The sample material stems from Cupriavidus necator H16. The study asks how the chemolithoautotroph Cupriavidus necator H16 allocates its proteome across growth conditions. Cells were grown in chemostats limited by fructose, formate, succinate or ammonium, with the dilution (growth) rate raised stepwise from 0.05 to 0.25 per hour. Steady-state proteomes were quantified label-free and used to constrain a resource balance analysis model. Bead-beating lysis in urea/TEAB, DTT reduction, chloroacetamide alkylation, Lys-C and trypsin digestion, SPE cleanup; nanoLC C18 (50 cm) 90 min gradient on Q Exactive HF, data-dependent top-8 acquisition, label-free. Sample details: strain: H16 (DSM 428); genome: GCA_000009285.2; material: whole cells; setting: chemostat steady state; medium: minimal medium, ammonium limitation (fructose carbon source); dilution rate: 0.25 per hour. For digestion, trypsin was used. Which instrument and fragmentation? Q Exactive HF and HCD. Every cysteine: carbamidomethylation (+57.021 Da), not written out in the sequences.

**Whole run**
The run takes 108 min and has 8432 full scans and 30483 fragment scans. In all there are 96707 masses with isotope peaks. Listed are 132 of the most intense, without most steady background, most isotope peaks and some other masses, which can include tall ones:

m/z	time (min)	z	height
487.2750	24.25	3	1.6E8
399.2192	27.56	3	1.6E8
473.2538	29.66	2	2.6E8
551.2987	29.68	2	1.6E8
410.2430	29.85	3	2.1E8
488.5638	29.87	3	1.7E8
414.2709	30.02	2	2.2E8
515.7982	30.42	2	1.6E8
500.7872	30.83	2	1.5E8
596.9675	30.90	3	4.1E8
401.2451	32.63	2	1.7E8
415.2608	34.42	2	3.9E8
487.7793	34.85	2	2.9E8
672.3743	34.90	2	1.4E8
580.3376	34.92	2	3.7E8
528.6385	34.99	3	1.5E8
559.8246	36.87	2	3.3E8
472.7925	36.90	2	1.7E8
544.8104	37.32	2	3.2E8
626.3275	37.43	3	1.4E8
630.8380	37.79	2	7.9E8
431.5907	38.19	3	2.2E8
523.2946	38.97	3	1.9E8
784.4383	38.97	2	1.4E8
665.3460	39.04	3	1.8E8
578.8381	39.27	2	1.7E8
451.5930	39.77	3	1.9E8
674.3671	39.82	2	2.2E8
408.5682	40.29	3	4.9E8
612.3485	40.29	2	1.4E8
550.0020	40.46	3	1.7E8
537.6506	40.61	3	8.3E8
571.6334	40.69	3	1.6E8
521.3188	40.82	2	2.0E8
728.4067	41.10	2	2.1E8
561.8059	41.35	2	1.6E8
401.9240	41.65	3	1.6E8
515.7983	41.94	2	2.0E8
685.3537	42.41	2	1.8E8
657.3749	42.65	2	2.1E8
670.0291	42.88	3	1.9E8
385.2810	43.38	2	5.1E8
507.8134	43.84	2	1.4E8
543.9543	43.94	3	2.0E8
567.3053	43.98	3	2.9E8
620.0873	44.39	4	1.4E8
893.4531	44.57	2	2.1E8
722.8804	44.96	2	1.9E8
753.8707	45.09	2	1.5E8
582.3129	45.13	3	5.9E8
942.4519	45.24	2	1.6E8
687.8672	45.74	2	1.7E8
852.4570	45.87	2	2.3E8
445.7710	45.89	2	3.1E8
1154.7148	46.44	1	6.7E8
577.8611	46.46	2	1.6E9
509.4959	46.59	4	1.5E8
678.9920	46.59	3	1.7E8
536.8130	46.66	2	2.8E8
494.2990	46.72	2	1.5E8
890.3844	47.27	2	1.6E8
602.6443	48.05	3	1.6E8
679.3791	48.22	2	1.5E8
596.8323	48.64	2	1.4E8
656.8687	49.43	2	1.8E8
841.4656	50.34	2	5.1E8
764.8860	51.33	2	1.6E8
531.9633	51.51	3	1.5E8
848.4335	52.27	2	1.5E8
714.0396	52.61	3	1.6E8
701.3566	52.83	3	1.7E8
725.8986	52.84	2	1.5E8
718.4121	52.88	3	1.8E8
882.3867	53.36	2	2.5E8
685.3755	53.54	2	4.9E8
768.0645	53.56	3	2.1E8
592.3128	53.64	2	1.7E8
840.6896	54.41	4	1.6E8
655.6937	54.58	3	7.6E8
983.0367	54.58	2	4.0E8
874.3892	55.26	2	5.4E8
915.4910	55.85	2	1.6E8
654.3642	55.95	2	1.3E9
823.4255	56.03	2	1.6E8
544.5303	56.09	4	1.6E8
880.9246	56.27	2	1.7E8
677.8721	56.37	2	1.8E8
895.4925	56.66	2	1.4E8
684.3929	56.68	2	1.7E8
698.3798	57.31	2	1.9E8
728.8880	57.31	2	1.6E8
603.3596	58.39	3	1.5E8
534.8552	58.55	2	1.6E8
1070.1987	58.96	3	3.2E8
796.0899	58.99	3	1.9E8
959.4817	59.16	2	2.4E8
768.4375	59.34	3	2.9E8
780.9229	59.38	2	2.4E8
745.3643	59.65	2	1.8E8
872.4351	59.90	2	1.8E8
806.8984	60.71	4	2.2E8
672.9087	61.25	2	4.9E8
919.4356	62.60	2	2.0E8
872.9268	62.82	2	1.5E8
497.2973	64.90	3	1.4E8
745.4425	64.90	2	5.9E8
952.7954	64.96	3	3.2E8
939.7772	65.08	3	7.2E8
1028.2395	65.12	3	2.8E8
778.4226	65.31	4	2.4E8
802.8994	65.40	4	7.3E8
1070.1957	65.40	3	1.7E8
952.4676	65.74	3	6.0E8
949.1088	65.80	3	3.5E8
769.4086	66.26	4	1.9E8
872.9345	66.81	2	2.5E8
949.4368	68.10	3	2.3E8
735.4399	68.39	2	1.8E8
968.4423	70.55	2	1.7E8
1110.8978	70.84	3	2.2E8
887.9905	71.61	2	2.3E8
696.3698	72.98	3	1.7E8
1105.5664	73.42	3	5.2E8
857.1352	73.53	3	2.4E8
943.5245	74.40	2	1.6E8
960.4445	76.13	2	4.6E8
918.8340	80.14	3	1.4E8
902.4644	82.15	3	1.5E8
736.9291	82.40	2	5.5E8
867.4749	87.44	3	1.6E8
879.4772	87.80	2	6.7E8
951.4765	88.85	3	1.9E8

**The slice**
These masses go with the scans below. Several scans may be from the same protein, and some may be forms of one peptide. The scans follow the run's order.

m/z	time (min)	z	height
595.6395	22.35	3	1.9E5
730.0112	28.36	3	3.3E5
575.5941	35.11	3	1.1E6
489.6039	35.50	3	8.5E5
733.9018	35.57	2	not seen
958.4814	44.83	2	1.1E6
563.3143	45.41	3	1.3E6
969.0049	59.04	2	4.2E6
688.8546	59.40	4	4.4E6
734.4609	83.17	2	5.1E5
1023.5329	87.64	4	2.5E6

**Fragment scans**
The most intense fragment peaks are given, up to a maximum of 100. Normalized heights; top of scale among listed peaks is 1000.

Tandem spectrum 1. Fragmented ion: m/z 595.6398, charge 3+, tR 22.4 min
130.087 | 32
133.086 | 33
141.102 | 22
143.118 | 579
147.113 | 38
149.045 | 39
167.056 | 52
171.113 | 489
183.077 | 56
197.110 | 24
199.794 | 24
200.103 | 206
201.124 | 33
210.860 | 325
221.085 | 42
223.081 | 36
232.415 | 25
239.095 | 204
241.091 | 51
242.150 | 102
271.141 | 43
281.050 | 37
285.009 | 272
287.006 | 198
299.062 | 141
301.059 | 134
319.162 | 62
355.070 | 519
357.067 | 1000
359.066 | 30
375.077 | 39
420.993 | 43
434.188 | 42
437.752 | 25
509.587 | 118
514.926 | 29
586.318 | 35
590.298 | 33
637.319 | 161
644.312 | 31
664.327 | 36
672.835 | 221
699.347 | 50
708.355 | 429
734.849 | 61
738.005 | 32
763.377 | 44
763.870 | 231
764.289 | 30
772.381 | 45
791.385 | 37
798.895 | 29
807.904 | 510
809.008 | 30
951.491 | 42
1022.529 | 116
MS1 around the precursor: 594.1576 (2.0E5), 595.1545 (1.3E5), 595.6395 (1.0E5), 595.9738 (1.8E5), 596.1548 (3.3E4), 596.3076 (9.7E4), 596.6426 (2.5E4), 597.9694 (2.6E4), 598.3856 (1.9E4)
Rank 1: AVAQAAGGHATLFRN(deam)GDK
Posterior probability: 98%
Matched peaks: {"130.087": "y1-NH3", "143.118": "a2", "147.113": "y1", "171.113": "b2", "200.103": "int. AQ", "242.150": "b3", "271.141": "int. AQA", "319.162": "y3", "434.188": "y4", "637.319": "y12 2+", "664.327": "y13-NH3 2+", "672.835": "y13 2+", "699.347": "y14-H2O 2+", "708.355": "y14 2+", "763.377": "b9", "763.870": "y15-NH3 2+", "772.381": "y15 2+", "798.895": "y16-H2O 2+", "807.904": "y16 2+", "951.491": "y8", "1022.529": "y9"}

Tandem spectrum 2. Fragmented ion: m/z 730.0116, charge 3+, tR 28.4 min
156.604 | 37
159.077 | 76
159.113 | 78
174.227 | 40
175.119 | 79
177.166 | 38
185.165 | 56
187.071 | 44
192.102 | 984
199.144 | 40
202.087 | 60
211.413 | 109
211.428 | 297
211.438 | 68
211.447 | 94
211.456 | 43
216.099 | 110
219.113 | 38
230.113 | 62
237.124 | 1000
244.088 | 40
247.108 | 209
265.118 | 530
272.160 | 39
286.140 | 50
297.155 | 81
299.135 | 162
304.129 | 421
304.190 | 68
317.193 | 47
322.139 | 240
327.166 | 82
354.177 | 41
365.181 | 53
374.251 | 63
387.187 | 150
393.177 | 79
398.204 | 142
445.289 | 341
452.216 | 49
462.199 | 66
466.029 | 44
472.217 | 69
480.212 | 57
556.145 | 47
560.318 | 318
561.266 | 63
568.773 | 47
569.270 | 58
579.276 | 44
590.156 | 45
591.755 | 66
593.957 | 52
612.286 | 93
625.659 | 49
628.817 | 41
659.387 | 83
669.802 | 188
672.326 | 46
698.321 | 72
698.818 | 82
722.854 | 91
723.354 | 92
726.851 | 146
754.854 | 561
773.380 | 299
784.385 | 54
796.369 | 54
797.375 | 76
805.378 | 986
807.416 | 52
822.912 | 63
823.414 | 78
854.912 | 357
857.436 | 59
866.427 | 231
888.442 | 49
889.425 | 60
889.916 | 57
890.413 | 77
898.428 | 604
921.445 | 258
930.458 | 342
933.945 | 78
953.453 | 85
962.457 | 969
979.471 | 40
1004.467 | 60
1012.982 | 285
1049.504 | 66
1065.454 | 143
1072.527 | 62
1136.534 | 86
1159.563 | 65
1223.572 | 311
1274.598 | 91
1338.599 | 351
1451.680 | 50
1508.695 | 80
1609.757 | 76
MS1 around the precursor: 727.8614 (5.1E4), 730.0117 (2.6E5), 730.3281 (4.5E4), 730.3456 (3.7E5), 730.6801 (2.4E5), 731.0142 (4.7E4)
Rank 1: YTGASVTGLDSSQDM(ox)VDAARK
Posterior probability: 99%
Matched peaks: {"159.077": "int. TG", "187.071": "int. DA", "216.099": "int. SQ", "230.113": "int. TGA", "237.124": "a2", "247.108": "b2-H2O", "265.118": "b2", "272.160": "int. TGL", "286.140": "int. GLD", "304.129": "b3-H2O", "322.139": "b3", "365.181": "a4", "374.251": "y3", "387.187": "int. TGLD", "393.177": "b4", "445.289": "y4", "452.216": "a5", "462.199": "b5-H2O", "480.212": "b5", "560.318": "y5", "561.266": "b6-H2O", "568.773": "y10 2+", "569.270": "y10 2+ isotope", "579.276": "b6", "612.286": "y11 2+", "659.387": "y6", "669.802": "y12 2+", "722.854": "y14-CH4SO 2+", "723.354": "y14-CH4SO 2+ isotope", "754.854": "y14 2+", "773.380": "y15-CH4SO 2+", "796.369": "y15-H2O 2+", "805.378": "y15 2+", "822.912": "y16-CH4SO 2+", "823.414": "y16-CH4SO 2+ isotope", "854.912": "y16 2+", "866.427": "y17-CH4SO 2+", "889.425": "y17-H2O 2+", "889.916": "y17-NH3 2+", "890.413": "y17-NH3 2+ isotope", "898.428": "y17 2+", "921.445": "y8", "930.458": "y19-CH4SO 2+", "933.945": "y18 2+", "953.453": "y19-H2O 2+", "962.457": "y19 2+", "1004.467": "y20-NH3 2+", "1012.982": "y20 2+", "1049.504": "y9", "1136.534": "y10", "1159.563": "y11-CH4SO", "1223.572": "y11", "1274.598": "y12-CH4SO", "1338.599": "y12", "1451.680": "y13", "1508.695": "y14", "1609.757": "y15"}

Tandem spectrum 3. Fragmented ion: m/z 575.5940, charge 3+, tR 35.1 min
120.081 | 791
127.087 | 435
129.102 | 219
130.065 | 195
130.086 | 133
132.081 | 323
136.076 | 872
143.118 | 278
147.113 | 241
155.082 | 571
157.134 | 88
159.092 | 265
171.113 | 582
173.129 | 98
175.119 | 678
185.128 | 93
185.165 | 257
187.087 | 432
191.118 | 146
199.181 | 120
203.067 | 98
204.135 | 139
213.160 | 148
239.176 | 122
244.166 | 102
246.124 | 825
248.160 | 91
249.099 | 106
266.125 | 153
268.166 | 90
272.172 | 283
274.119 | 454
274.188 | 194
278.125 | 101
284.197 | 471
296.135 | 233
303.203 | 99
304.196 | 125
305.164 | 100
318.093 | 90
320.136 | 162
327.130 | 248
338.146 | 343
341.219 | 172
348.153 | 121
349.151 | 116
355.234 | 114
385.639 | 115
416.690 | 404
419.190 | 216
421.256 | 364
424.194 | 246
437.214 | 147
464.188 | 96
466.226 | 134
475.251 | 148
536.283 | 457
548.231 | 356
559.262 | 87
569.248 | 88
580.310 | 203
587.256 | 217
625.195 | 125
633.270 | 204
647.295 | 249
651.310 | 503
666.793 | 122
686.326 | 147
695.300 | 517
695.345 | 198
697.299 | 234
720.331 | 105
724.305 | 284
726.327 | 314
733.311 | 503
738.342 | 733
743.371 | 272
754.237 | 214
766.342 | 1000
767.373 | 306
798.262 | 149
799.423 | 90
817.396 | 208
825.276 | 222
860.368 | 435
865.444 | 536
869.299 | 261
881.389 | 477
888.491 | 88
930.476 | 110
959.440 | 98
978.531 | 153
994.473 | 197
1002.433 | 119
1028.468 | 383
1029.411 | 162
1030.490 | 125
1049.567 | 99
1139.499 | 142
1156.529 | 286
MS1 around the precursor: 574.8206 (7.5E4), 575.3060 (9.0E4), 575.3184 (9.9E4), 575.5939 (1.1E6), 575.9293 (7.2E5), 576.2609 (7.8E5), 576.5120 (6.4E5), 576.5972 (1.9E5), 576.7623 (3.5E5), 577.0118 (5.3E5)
Rank 1: SWSAHQYVAFEDER
Posterior probability: 99%
Matched peaks: {"120.081": "imm. F", "136.076": "imm. Y", "159.092": "imm. W", "175.119": "y1", "246.124": "a2", "274.119": "b2", "278.125": "int. SAH-H2O", "296.135": "int. SAH", "348.153": "y5 2+", "349.151": "b6 2+", "419.190": "y3", "424.194": "int. SAHQ", "548.231": "y4", "569.248": "b5", "647.295": "y10 2+", "695.300": "y5", "697.299": "b6", "726.327": "y12 2+", "766.342": "y6", "860.368": "b7", "959.440": "b8", "1028.468": "y8", "1139.499": "y9-NH3", "1156.529": "y9"}

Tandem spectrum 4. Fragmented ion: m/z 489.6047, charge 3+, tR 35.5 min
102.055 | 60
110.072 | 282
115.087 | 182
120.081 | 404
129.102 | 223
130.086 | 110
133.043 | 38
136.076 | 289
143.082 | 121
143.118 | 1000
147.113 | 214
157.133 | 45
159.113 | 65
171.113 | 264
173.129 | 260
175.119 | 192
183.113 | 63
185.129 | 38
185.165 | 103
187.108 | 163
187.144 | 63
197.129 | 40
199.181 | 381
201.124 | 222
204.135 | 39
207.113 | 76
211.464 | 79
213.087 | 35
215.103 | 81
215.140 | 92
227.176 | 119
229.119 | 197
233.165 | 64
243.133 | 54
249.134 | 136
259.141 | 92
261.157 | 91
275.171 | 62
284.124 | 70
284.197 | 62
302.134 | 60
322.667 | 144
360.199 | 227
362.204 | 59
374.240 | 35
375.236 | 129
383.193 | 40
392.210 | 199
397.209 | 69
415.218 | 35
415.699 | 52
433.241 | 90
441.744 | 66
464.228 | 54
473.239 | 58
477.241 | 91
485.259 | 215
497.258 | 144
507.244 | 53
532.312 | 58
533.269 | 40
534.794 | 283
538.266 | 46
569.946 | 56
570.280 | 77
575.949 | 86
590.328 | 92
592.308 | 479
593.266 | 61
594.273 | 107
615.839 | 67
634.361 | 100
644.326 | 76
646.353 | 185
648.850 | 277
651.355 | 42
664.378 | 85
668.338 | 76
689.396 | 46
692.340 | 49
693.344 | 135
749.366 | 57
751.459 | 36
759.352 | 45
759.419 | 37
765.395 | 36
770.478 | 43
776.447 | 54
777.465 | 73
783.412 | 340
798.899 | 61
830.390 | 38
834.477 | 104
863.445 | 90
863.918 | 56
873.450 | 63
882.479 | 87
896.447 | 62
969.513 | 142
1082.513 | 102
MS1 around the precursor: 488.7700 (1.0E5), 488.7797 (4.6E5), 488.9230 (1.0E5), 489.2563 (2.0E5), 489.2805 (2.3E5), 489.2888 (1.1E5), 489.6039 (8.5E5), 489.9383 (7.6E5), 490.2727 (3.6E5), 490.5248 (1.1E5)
Rank 1: GLIDVSVHNVASGAK
Posterior probability: 99%
Matched peaks: {"110.072": "imm. H", "129.102": "y1-H2O", "130.086": "y1-NH3", "143.118": "a2", "147.113": "y1", "171.113": "b2", "201.124": "y2-NH3", "275.171": "y3", "284.124": "int. DVS-H2O", "284.197": "b3", "302.134": "int. DVS", "362.204": "y4", "392.210": "y8 2+", "415.218": "int. IDVS", "433.241": "y5", "441.744": "y9 2+", "485.259": "y10 2+", "532.312": "y6", "534.794": "y11 2+", "592.308": "y12 2+", "646.353": "y7", "648.850": "y13 2+", "765.395": "y8-H2O", "783.412": "y8", "882.479": "y9", "969.513": "y10"}

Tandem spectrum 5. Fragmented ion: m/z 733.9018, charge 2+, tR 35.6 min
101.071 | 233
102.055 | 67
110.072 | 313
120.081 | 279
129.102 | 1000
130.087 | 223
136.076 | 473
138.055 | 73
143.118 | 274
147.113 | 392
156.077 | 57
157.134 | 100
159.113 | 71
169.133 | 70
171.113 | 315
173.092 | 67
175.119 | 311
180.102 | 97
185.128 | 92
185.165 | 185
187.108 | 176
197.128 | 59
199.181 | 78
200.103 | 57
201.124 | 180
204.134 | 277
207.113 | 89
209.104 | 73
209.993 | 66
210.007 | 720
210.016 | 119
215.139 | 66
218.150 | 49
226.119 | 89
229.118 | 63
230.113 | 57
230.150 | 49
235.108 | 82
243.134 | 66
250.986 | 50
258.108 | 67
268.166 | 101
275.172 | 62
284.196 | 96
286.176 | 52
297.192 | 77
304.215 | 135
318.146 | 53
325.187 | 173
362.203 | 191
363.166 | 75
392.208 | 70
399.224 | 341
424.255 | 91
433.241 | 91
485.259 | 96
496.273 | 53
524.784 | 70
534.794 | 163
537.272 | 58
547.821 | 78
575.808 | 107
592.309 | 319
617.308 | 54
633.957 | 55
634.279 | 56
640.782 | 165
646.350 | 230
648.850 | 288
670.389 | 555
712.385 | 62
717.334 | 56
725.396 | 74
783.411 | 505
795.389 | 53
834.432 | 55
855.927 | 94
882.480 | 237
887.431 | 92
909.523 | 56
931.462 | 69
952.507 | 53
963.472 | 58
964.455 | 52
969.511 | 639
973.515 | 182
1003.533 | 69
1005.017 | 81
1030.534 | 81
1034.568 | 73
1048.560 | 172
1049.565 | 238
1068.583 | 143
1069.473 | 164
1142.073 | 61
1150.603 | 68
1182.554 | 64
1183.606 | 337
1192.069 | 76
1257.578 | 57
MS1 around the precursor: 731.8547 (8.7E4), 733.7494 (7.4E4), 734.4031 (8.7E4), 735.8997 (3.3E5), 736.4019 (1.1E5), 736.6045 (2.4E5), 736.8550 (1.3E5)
Same neutral mass as scan 4, in a different charge state and at about the same time. Shared peaks include scan 4's y8, y8 2+, y9, y10, y10 2+, y11 2+, y12 2+ and y13 2+.
Rank 1: GLIDVSVHNVASGAK
Posterior probability: 99%
Matched peaks: {"110.072": "imm. H", "129.102": "y1-H2O", "130.087": "y1-NH3", "143.118": "a2", "147.113": "y1", "171.113": "b2", "201.124": "y2-NH3", "218.150": "y2", "268.166": "int. VSV-H2O", "275.172": "y3", "284.196": "b3", "286.176": "int. VSV", "362.203": "y4", "392.208": "y8 2+", "399.224": "b4", "433.241": "y5", "485.259": "y10 2+", "534.794": "y11 2+", "592.309": "y12 2+", "646.350": "y7", "648.850": "y13 2+", "783.411": "y8", "882.480": "y9", "969.511": "y10", "1034.568": "b10", "1068.583": "y11", "1183.606": "y12"}

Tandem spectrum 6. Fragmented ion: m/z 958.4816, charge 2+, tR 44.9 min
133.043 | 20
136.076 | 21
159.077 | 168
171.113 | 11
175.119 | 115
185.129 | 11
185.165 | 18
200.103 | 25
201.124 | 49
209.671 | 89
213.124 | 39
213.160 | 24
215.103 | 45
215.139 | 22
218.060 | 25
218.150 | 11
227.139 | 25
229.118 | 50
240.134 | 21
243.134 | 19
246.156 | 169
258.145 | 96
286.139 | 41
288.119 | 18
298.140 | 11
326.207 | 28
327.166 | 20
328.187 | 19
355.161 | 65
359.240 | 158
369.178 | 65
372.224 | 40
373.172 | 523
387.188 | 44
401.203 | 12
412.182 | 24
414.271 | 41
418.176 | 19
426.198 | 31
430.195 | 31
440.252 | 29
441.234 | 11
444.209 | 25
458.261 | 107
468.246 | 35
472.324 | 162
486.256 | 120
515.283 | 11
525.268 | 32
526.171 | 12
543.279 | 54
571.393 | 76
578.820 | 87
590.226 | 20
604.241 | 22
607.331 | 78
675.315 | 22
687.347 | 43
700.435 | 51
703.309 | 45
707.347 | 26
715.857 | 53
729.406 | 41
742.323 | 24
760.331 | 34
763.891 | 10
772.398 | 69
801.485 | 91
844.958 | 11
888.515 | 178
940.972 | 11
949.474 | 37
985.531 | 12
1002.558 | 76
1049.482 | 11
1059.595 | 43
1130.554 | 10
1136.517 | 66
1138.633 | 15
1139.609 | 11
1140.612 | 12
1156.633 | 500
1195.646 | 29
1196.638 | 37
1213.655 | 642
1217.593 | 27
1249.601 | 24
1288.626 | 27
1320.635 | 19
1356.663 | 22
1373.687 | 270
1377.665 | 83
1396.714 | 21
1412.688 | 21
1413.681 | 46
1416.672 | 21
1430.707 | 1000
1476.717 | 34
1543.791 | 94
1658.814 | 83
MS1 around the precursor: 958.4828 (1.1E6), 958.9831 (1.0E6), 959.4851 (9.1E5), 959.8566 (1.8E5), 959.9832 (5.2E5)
Rank 1: SAVDIGCGPGNSTEVLLAR
Posterior probability: 99%
Matched peaks: {"133.043": "imm. C(cam)", "159.077": "b2", "171.113": "int. AV", "175.119": "y1", "185.129": "int. LA", "185.165": "int. VL-CO", "201.124": "int. DI-CO", "213.160": "int. VL", "215.103": "int. VD", "218.060": "int. GC", "229.118": "int. DI", "240.134": "b3-H2O", "246.156": "y2", "258.145": "b3", "286.139": "int. AVD", "328.187": "int. VDI", "355.161": "b4-H2O", "359.240": "y3", "373.172": "b4", "458.261": "a5", "468.246": "b5-H2O", "472.324": "y4", "486.256": "b5", "515.283": "a6", "525.268": "b6-H2O", "543.279": "b6", "571.393": "y5", "578.820": "y11 2+", "607.331": "y12 2+", "675.315": "a7", "687.347": "y13 2+", "700.435": "y6", "703.309": "b7", "707.347": "y14-NH3 2+", "715.857": "y14 2+", "742.323": "b8-H2O", "760.331": "b8", "763.891": "y15-NH3 2+", "772.398": "y15 2+", "801.485": "y7", "888.515": "y8", "949.474": "precursor-H2O 2+", "985.531": "y9-NH3", "1002.558": "y9", "1138.633": "y11-H2O", "1139.609": "y11-NH3", "1140.612": "y11-NH3 isotope", "1156.633": "y11", "1195.646": "y12-H2O", "1196.638": "y12-NH3", "1213.655": "y12", "1356.663": "y13-NH3", "1373.687": "y13", "1412.688": "y14-H2O", "1413.681": "y14-NH3", "1430.707": "y14", "1543.791": "y15", "1658.814": "y16"}

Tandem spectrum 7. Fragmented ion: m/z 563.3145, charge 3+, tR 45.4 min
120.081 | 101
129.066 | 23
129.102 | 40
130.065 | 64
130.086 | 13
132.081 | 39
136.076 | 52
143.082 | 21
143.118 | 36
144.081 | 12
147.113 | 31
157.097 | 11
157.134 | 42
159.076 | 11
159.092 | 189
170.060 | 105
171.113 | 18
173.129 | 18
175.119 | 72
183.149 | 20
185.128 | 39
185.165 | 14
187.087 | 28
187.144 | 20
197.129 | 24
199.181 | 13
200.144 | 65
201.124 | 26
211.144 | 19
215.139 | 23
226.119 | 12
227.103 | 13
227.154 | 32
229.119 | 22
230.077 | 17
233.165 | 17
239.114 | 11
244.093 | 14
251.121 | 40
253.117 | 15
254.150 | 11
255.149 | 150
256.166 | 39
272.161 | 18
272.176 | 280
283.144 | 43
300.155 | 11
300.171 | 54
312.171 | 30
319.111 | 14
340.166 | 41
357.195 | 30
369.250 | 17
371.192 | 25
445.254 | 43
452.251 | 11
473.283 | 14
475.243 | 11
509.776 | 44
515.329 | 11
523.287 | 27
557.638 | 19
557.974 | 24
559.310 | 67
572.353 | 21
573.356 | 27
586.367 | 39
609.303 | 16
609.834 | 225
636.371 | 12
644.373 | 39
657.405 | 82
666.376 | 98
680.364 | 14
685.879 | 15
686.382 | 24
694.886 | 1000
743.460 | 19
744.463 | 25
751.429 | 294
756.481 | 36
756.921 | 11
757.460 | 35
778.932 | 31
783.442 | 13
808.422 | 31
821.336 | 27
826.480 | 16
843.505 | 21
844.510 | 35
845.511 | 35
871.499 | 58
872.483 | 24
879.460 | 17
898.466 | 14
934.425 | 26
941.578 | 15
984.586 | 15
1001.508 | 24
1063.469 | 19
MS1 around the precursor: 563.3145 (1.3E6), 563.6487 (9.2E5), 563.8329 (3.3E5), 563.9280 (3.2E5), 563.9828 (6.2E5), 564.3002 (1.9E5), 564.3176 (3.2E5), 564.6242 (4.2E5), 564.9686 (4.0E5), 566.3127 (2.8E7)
Rank 1: WLGITVEAVRPGYAR
Posterior probability: 99%
Matched peaks: {"136.076": "imm. Y", "143.118": "int. LG-CO", "159.092": "imm. W", "171.113": "int. LG", "173.129": "int. TV-CO", "175.119": "y1", "187.144": "int. IT-CO", "197.129": "int. IT-H2O", "201.124": "int. TV", "215.139": "int. IT", "229.119": "int. VE", "254.150": "int. GIT-H2O", "272.161": "int. GIT", "272.176": "a2", "300.155": "int. VEA", "300.171": "b2", "357.195": "b3", "445.254": "y8 2+", "509.776": "y9 2+", "557.638": "precursor-NH3 3+", "557.974": "precursor-NH3 3+ isotope", "559.310": "y10 2+", "609.834": "y11 2+", "666.376": "y12 2+", "685.879": "y13-H2O 2+", "686.382": "y13-H2O 2+ isotope", "694.886": "y13 2+", "751.429": "y14 2+", "872.483": "y8-NH3", "1001.508": "y9-NH3"}

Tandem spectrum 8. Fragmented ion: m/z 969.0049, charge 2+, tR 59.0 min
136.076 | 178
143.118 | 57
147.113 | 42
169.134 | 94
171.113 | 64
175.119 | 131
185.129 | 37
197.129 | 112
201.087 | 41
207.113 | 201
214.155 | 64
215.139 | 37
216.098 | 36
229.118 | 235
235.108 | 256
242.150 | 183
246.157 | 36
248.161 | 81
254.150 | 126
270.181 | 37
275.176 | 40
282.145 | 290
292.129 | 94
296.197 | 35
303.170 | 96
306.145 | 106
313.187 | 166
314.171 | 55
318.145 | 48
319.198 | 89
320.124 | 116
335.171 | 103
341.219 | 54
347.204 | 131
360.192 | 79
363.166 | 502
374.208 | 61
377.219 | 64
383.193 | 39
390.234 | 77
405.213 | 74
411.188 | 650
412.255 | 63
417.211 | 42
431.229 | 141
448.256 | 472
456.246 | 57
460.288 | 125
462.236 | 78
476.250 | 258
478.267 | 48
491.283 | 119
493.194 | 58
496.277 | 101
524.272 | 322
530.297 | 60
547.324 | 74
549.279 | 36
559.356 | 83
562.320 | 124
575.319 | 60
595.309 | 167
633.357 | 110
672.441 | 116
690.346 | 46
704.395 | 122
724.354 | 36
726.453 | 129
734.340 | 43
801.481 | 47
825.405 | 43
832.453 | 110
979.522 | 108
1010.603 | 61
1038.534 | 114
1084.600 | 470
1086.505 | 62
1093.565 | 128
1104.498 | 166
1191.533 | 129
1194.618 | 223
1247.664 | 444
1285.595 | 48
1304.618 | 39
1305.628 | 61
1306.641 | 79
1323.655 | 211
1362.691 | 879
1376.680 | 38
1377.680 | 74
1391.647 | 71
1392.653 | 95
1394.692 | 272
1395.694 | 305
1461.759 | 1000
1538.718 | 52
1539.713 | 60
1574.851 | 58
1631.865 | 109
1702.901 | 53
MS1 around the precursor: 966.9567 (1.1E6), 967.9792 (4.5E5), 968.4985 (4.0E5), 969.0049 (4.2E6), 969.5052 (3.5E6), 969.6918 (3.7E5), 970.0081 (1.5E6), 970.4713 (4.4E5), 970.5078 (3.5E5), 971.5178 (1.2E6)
Rank 1: AYAGIVDYDPAELVITAR
Posterior probability: 99%
Matched peaks: {"136.076": "imm. Y", "175.119": "y1", "207.113": "a2", "235.108": "b2", "242.150": "int. AGI", "246.157": "y2", "270.181": "int. GIV", "292.129": "int. YAG", "306.145": "b3", "314.171": "int. AEL", "335.171": "a4", "341.219": "int. AGIV", "347.204": "y3", "363.166": "b4", "405.213": "int. YAGI", "448.256": "a5", "460.288": "y4", "476.250": "b5", "493.194": "int. VDYD", "547.324": "a6", "559.356": "y5", "575.319": "b6", "672.441": "y6", "690.346": "b7", "801.481": "y7", "1084.600": "y10", "1247.664": "y11", "1362.691": "y12", "1461.759": "y13", "1574.851": "y14", "1631.865": "y15", "1702.901": "y16"}
Apparently also in the isolation window: QAVEIAETNFQAAATAATK [z=2] - y1 147.113, y2 248.161, y3 319.198, y4 390.234, y5 491.283, y6 562.320, y7 633.357, y8 704.395, y9 832.453, y10 979.522, y11 1093.565, y12 1194.618, y13 1323.655, y14 1394.692

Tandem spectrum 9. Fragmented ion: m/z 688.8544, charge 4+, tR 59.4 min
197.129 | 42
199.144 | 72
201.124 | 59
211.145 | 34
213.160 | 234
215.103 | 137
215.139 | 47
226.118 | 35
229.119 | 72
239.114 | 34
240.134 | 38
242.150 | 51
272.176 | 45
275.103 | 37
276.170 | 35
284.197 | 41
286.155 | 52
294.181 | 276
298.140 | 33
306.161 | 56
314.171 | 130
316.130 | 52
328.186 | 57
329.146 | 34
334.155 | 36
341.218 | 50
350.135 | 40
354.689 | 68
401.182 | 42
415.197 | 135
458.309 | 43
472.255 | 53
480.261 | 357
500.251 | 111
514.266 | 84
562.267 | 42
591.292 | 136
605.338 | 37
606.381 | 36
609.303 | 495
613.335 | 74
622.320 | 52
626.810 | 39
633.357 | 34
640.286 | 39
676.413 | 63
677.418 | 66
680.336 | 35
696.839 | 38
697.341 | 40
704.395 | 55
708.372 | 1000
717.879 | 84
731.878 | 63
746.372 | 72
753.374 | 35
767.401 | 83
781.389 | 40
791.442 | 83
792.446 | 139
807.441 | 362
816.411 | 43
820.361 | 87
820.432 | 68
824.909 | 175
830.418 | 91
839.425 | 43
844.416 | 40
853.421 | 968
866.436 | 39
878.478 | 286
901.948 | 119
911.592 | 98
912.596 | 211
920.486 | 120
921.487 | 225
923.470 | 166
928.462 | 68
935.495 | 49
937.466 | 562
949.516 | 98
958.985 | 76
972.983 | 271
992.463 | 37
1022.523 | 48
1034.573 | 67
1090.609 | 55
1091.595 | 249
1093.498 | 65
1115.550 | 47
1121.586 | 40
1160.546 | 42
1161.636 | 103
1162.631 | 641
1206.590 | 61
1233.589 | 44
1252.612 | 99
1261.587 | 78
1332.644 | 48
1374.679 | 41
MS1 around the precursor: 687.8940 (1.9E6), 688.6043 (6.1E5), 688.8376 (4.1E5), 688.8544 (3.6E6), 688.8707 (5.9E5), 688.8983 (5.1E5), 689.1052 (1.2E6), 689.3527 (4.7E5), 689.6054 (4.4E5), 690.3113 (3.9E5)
Rank 1: VDVWLTTYHHPLADGPAAVVEWFK selected as M+1
Posterior probability: 99%
Matched peaks: {"197.129": "int. LT-H2O", "199.144": "int. VV", "201.124": "int. VE-CO", "211.145": "int. PL", "215.103": "b2", "215.139": "int. LT", "226.118": "int. GPA", "229.119": "int. VE", "240.134": "int. PAA", "242.150": "int. AAV", "276.170": "y2-H2O", "286.155": "int. VW", "294.181": "y2", "306.161": "int. WF-CO", "314.171": "b3", "316.130": "int. EW", "328.186": "int. VVE", "334.155": "int. WF", "341.218": "int. AAVV", "354.689": "y5 2+", "401.182": "int. DVW", "415.197": "int. VEW", "472.255": "a4", "480.261": "y3", "500.251": "b4", "514.266": "int. DVWL", "562.267": "int. VEWF", "591.292": "y4-H2O", "609.303": "y4", "613.335": "b5", "626.810": "b10 2+", "708.372": "y5", "731.878": "b12 2+", "767.401": "b13 2+", "807.441": "y6", "824.909": "b14 2+", "844.416": "b15-H2O 2+", "853.421": "b15 2+", "878.478": "y7", "901.948": "b16 2+", "928.462": "b17-H2O 2+", "937.466": "b17 2+", "949.516": "y8", "972.983": "b18 2+", "1022.523": "b19 2+", "1115.550": "b9", "1252.612": "b10"}

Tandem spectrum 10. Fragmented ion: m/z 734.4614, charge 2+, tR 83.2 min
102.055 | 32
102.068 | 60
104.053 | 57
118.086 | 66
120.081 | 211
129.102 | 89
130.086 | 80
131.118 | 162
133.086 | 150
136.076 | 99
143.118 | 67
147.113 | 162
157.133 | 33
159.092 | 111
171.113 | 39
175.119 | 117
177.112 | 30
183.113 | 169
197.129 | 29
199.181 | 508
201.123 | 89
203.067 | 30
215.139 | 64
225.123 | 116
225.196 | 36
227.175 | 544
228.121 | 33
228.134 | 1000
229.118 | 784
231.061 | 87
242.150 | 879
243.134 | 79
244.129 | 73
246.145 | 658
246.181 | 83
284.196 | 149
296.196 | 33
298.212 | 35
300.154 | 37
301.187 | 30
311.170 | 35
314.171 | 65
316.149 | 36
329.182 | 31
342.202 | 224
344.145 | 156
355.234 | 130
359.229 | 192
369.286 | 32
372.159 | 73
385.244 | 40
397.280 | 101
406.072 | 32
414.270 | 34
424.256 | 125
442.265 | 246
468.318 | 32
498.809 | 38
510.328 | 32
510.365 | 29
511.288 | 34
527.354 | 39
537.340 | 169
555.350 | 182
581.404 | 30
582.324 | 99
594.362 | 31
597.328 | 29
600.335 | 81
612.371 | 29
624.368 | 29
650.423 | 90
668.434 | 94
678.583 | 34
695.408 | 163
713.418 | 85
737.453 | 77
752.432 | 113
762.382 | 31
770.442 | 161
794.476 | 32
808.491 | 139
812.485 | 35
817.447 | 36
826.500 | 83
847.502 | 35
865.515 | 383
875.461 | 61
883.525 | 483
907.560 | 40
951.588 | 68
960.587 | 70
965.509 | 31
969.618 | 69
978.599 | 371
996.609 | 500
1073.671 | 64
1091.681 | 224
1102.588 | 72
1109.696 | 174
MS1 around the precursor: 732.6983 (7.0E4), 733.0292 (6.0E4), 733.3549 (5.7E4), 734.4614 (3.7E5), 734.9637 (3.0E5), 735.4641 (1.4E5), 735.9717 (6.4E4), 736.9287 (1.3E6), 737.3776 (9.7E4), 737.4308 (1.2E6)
Rank 1: LLAGSLGTLGLILQV
Posterior probability: 99%
Matched peaks: {"118.086": "y1", "143.118": "int. LG-CO", "171.113": "int. LG", "183.113": "int. SL-H2O", "197.129": "int. TL-H2O", "199.181": "a2", "201.123": "int. SL", "215.139": "int. TL", "227.175": "b2", "228.134": "y2-H2O", "229.118": "y2-NH3", "242.150": "int. LQ", "246.145": "y2", "284.196": "int. LGL", "298.212": "b3", "329.182": "int. LAGS", "342.202": "y3-NH3", "355.234": "b4", "359.229": "y3", "385.244": "int. LGTL", "397.280": "int. LGLI", "414.270": "a5", "424.256": "b5-H2O", "442.265": "b5", "468.318": "int. LILQ", "527.354": "a6", "537.340": "b6-H2O", "555.350": "b6", "594.362": "b7-H2O", "612.371": "b7", "695.408": "b8-H2O", "713.418": "b8", "808.491": "b9-H2O", "826.500": "b9", "865.515": "b10-H2O", "883.525": "b10", "978.599": "b11-H2O", "996.609": "b11", "1091.681": "b12-H2O", "1109.696": "b12"}

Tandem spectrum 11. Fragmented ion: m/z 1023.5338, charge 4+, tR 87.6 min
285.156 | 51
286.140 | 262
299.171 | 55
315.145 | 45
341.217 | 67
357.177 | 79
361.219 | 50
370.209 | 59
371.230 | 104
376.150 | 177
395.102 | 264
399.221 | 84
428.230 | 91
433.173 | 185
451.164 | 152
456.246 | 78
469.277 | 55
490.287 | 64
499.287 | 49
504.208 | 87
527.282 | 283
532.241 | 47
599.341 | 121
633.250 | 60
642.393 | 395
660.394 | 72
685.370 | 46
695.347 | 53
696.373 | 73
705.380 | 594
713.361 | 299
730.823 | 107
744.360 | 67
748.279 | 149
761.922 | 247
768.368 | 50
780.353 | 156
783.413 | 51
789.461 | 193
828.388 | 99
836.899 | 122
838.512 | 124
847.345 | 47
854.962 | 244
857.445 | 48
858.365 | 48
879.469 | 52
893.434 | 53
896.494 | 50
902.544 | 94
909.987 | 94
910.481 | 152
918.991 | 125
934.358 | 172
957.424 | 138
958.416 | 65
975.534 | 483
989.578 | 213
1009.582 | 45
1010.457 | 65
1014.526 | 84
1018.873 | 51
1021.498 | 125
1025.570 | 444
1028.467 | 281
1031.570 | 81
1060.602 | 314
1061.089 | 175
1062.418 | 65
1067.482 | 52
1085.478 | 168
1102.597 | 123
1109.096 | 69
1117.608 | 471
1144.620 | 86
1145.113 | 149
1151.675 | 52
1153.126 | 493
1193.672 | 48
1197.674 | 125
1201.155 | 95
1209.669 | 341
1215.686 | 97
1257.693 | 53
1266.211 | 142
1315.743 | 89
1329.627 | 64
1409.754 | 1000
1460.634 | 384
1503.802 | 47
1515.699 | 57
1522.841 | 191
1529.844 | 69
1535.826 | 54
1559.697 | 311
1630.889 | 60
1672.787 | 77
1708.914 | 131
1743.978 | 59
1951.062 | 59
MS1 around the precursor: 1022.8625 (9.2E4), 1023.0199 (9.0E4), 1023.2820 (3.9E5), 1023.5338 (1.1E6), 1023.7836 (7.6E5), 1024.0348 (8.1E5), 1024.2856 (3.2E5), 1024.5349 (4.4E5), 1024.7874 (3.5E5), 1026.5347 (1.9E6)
Rank 1: VADIGAWDEAGPYDVILANAVLQWLPDHASLFPALVSR selected as M+1
Posterior probability: 99%
Matched peaks: {"285.156": "int. NAV", "286.140": "b3", "299.171": "int. LAN", "315.145": "int. QW", "341.217": "int. VLQ", "357.177": "int. ADIG", "361.219": "y3", "370.209": "int. LANA", "371.230": "a4", "376.150": "int. PYD", "399.221": "b4", "428.230": "int. LQW", "433.173": "int. GPYD", "456.246": "b5", "499.287": "a6", "527.282": "b6", "599.341": "y11 2+", "642.393": "y6", "685.370": "a7", "695.347": "b7-H2O", "696.373": "y13-H2O 2+", "705.380": "y13 2+", "713.361": "b7", "761.922": "y14 2+", "789.461": "y7", "828.388": "b8", "854.962": "y15 2+", "902.544": "y8", "909.987": "y16-H2O 2+", "910.481": "y16-NH3 2+", "918.991": "y16 2+", "957.424": "b9", "975.534": "y17 2+", "989.578": "y9", "1010.457": "b10-H2O", "1028.467": "b10", "1067.482": "b11-H2O", "1109.096": "y20-NH3 2+", "1117.608": "y20 2+", "1144.620": "y21-NH3 2+", "1145.113": "y21-NH3 2+ isotope", "1153.126": "y21 2+", "1197.674": "y11", "1201.155": "y22-NH3 2+", "1209.669": "y22 2+", "1257.693": "y23-NH3 2+", "1266.211": "y23 2+", "1315.743": "y24 2+", "1409.754": "y13", "1460.634": "b14", "1522.841": "y14", "1559.697": "b15", "1672.787": "b16", "1708.914": "y15"}

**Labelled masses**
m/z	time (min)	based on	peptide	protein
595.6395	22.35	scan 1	AVAQAAGGHATLFRN(deam)GDK	glcE
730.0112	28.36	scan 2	YTGASVTGLDSSQDM(ox)VDAARK	Trans-aconitate 2-methyltransferase (Q0KFG2)
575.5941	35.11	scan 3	SWSAHQYVAFEDER	Trans-aconitate 2-methyltransferase (Q0KFG2)
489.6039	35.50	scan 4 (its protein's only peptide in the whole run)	GLIDVSVHNVASGAK	Aerotaxis sensor receptor (Chemotaxis transducer) transmembrane protein (Q0K2E5) (rests on one peptide)
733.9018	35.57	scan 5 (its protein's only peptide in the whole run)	GLIDVSVHNVASGAK	Aerotaxis sensor receptor (Chemotaxis transducer) transmembrane protein (Q0K2E5) (rests on one peptide)
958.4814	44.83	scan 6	SAVDIGCGPGNSTEVLLAR	Trans-aconitate 2-methyltransferase (Q0KFG2)
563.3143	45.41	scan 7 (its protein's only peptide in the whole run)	WLGITVEAVRPGYAR	paaI1 (rests on one peptide)
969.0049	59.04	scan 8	AYAGIVDYDPAELVITAR	glcE
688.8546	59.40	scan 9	VDVWLTTYHHPLADGPAAVVEWFK selected as M+1	Trans-aconitate 2-methyltransferase (Q0KFG2)
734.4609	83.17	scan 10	LLAGSLGTLGLILQV	glcE
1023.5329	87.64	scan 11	VADIGAWDEAGPYDVILANAVLQWLPDHASLFPALVSR selected as M+1	Trans-aconitate 2-methyltransferase (Q0KFG2)

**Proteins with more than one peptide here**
- Scans 1, 8 and 10: 3 peptides of 2-Hydroxy-acid oxidase, FAD-binding subunit (glcE, Q0K750). These scans cover residues 46-63, 154-168 and 312-329 of its 367 residues.
- Scans 2, 3, 6, 9 and 11: 5 peptides of Trans-aconitate 2-methyltransferase (H16_A0107, Q0KFG2). These scans cover residues 2-15, 33-72, 81-118 and 181-204 of its 256 residues.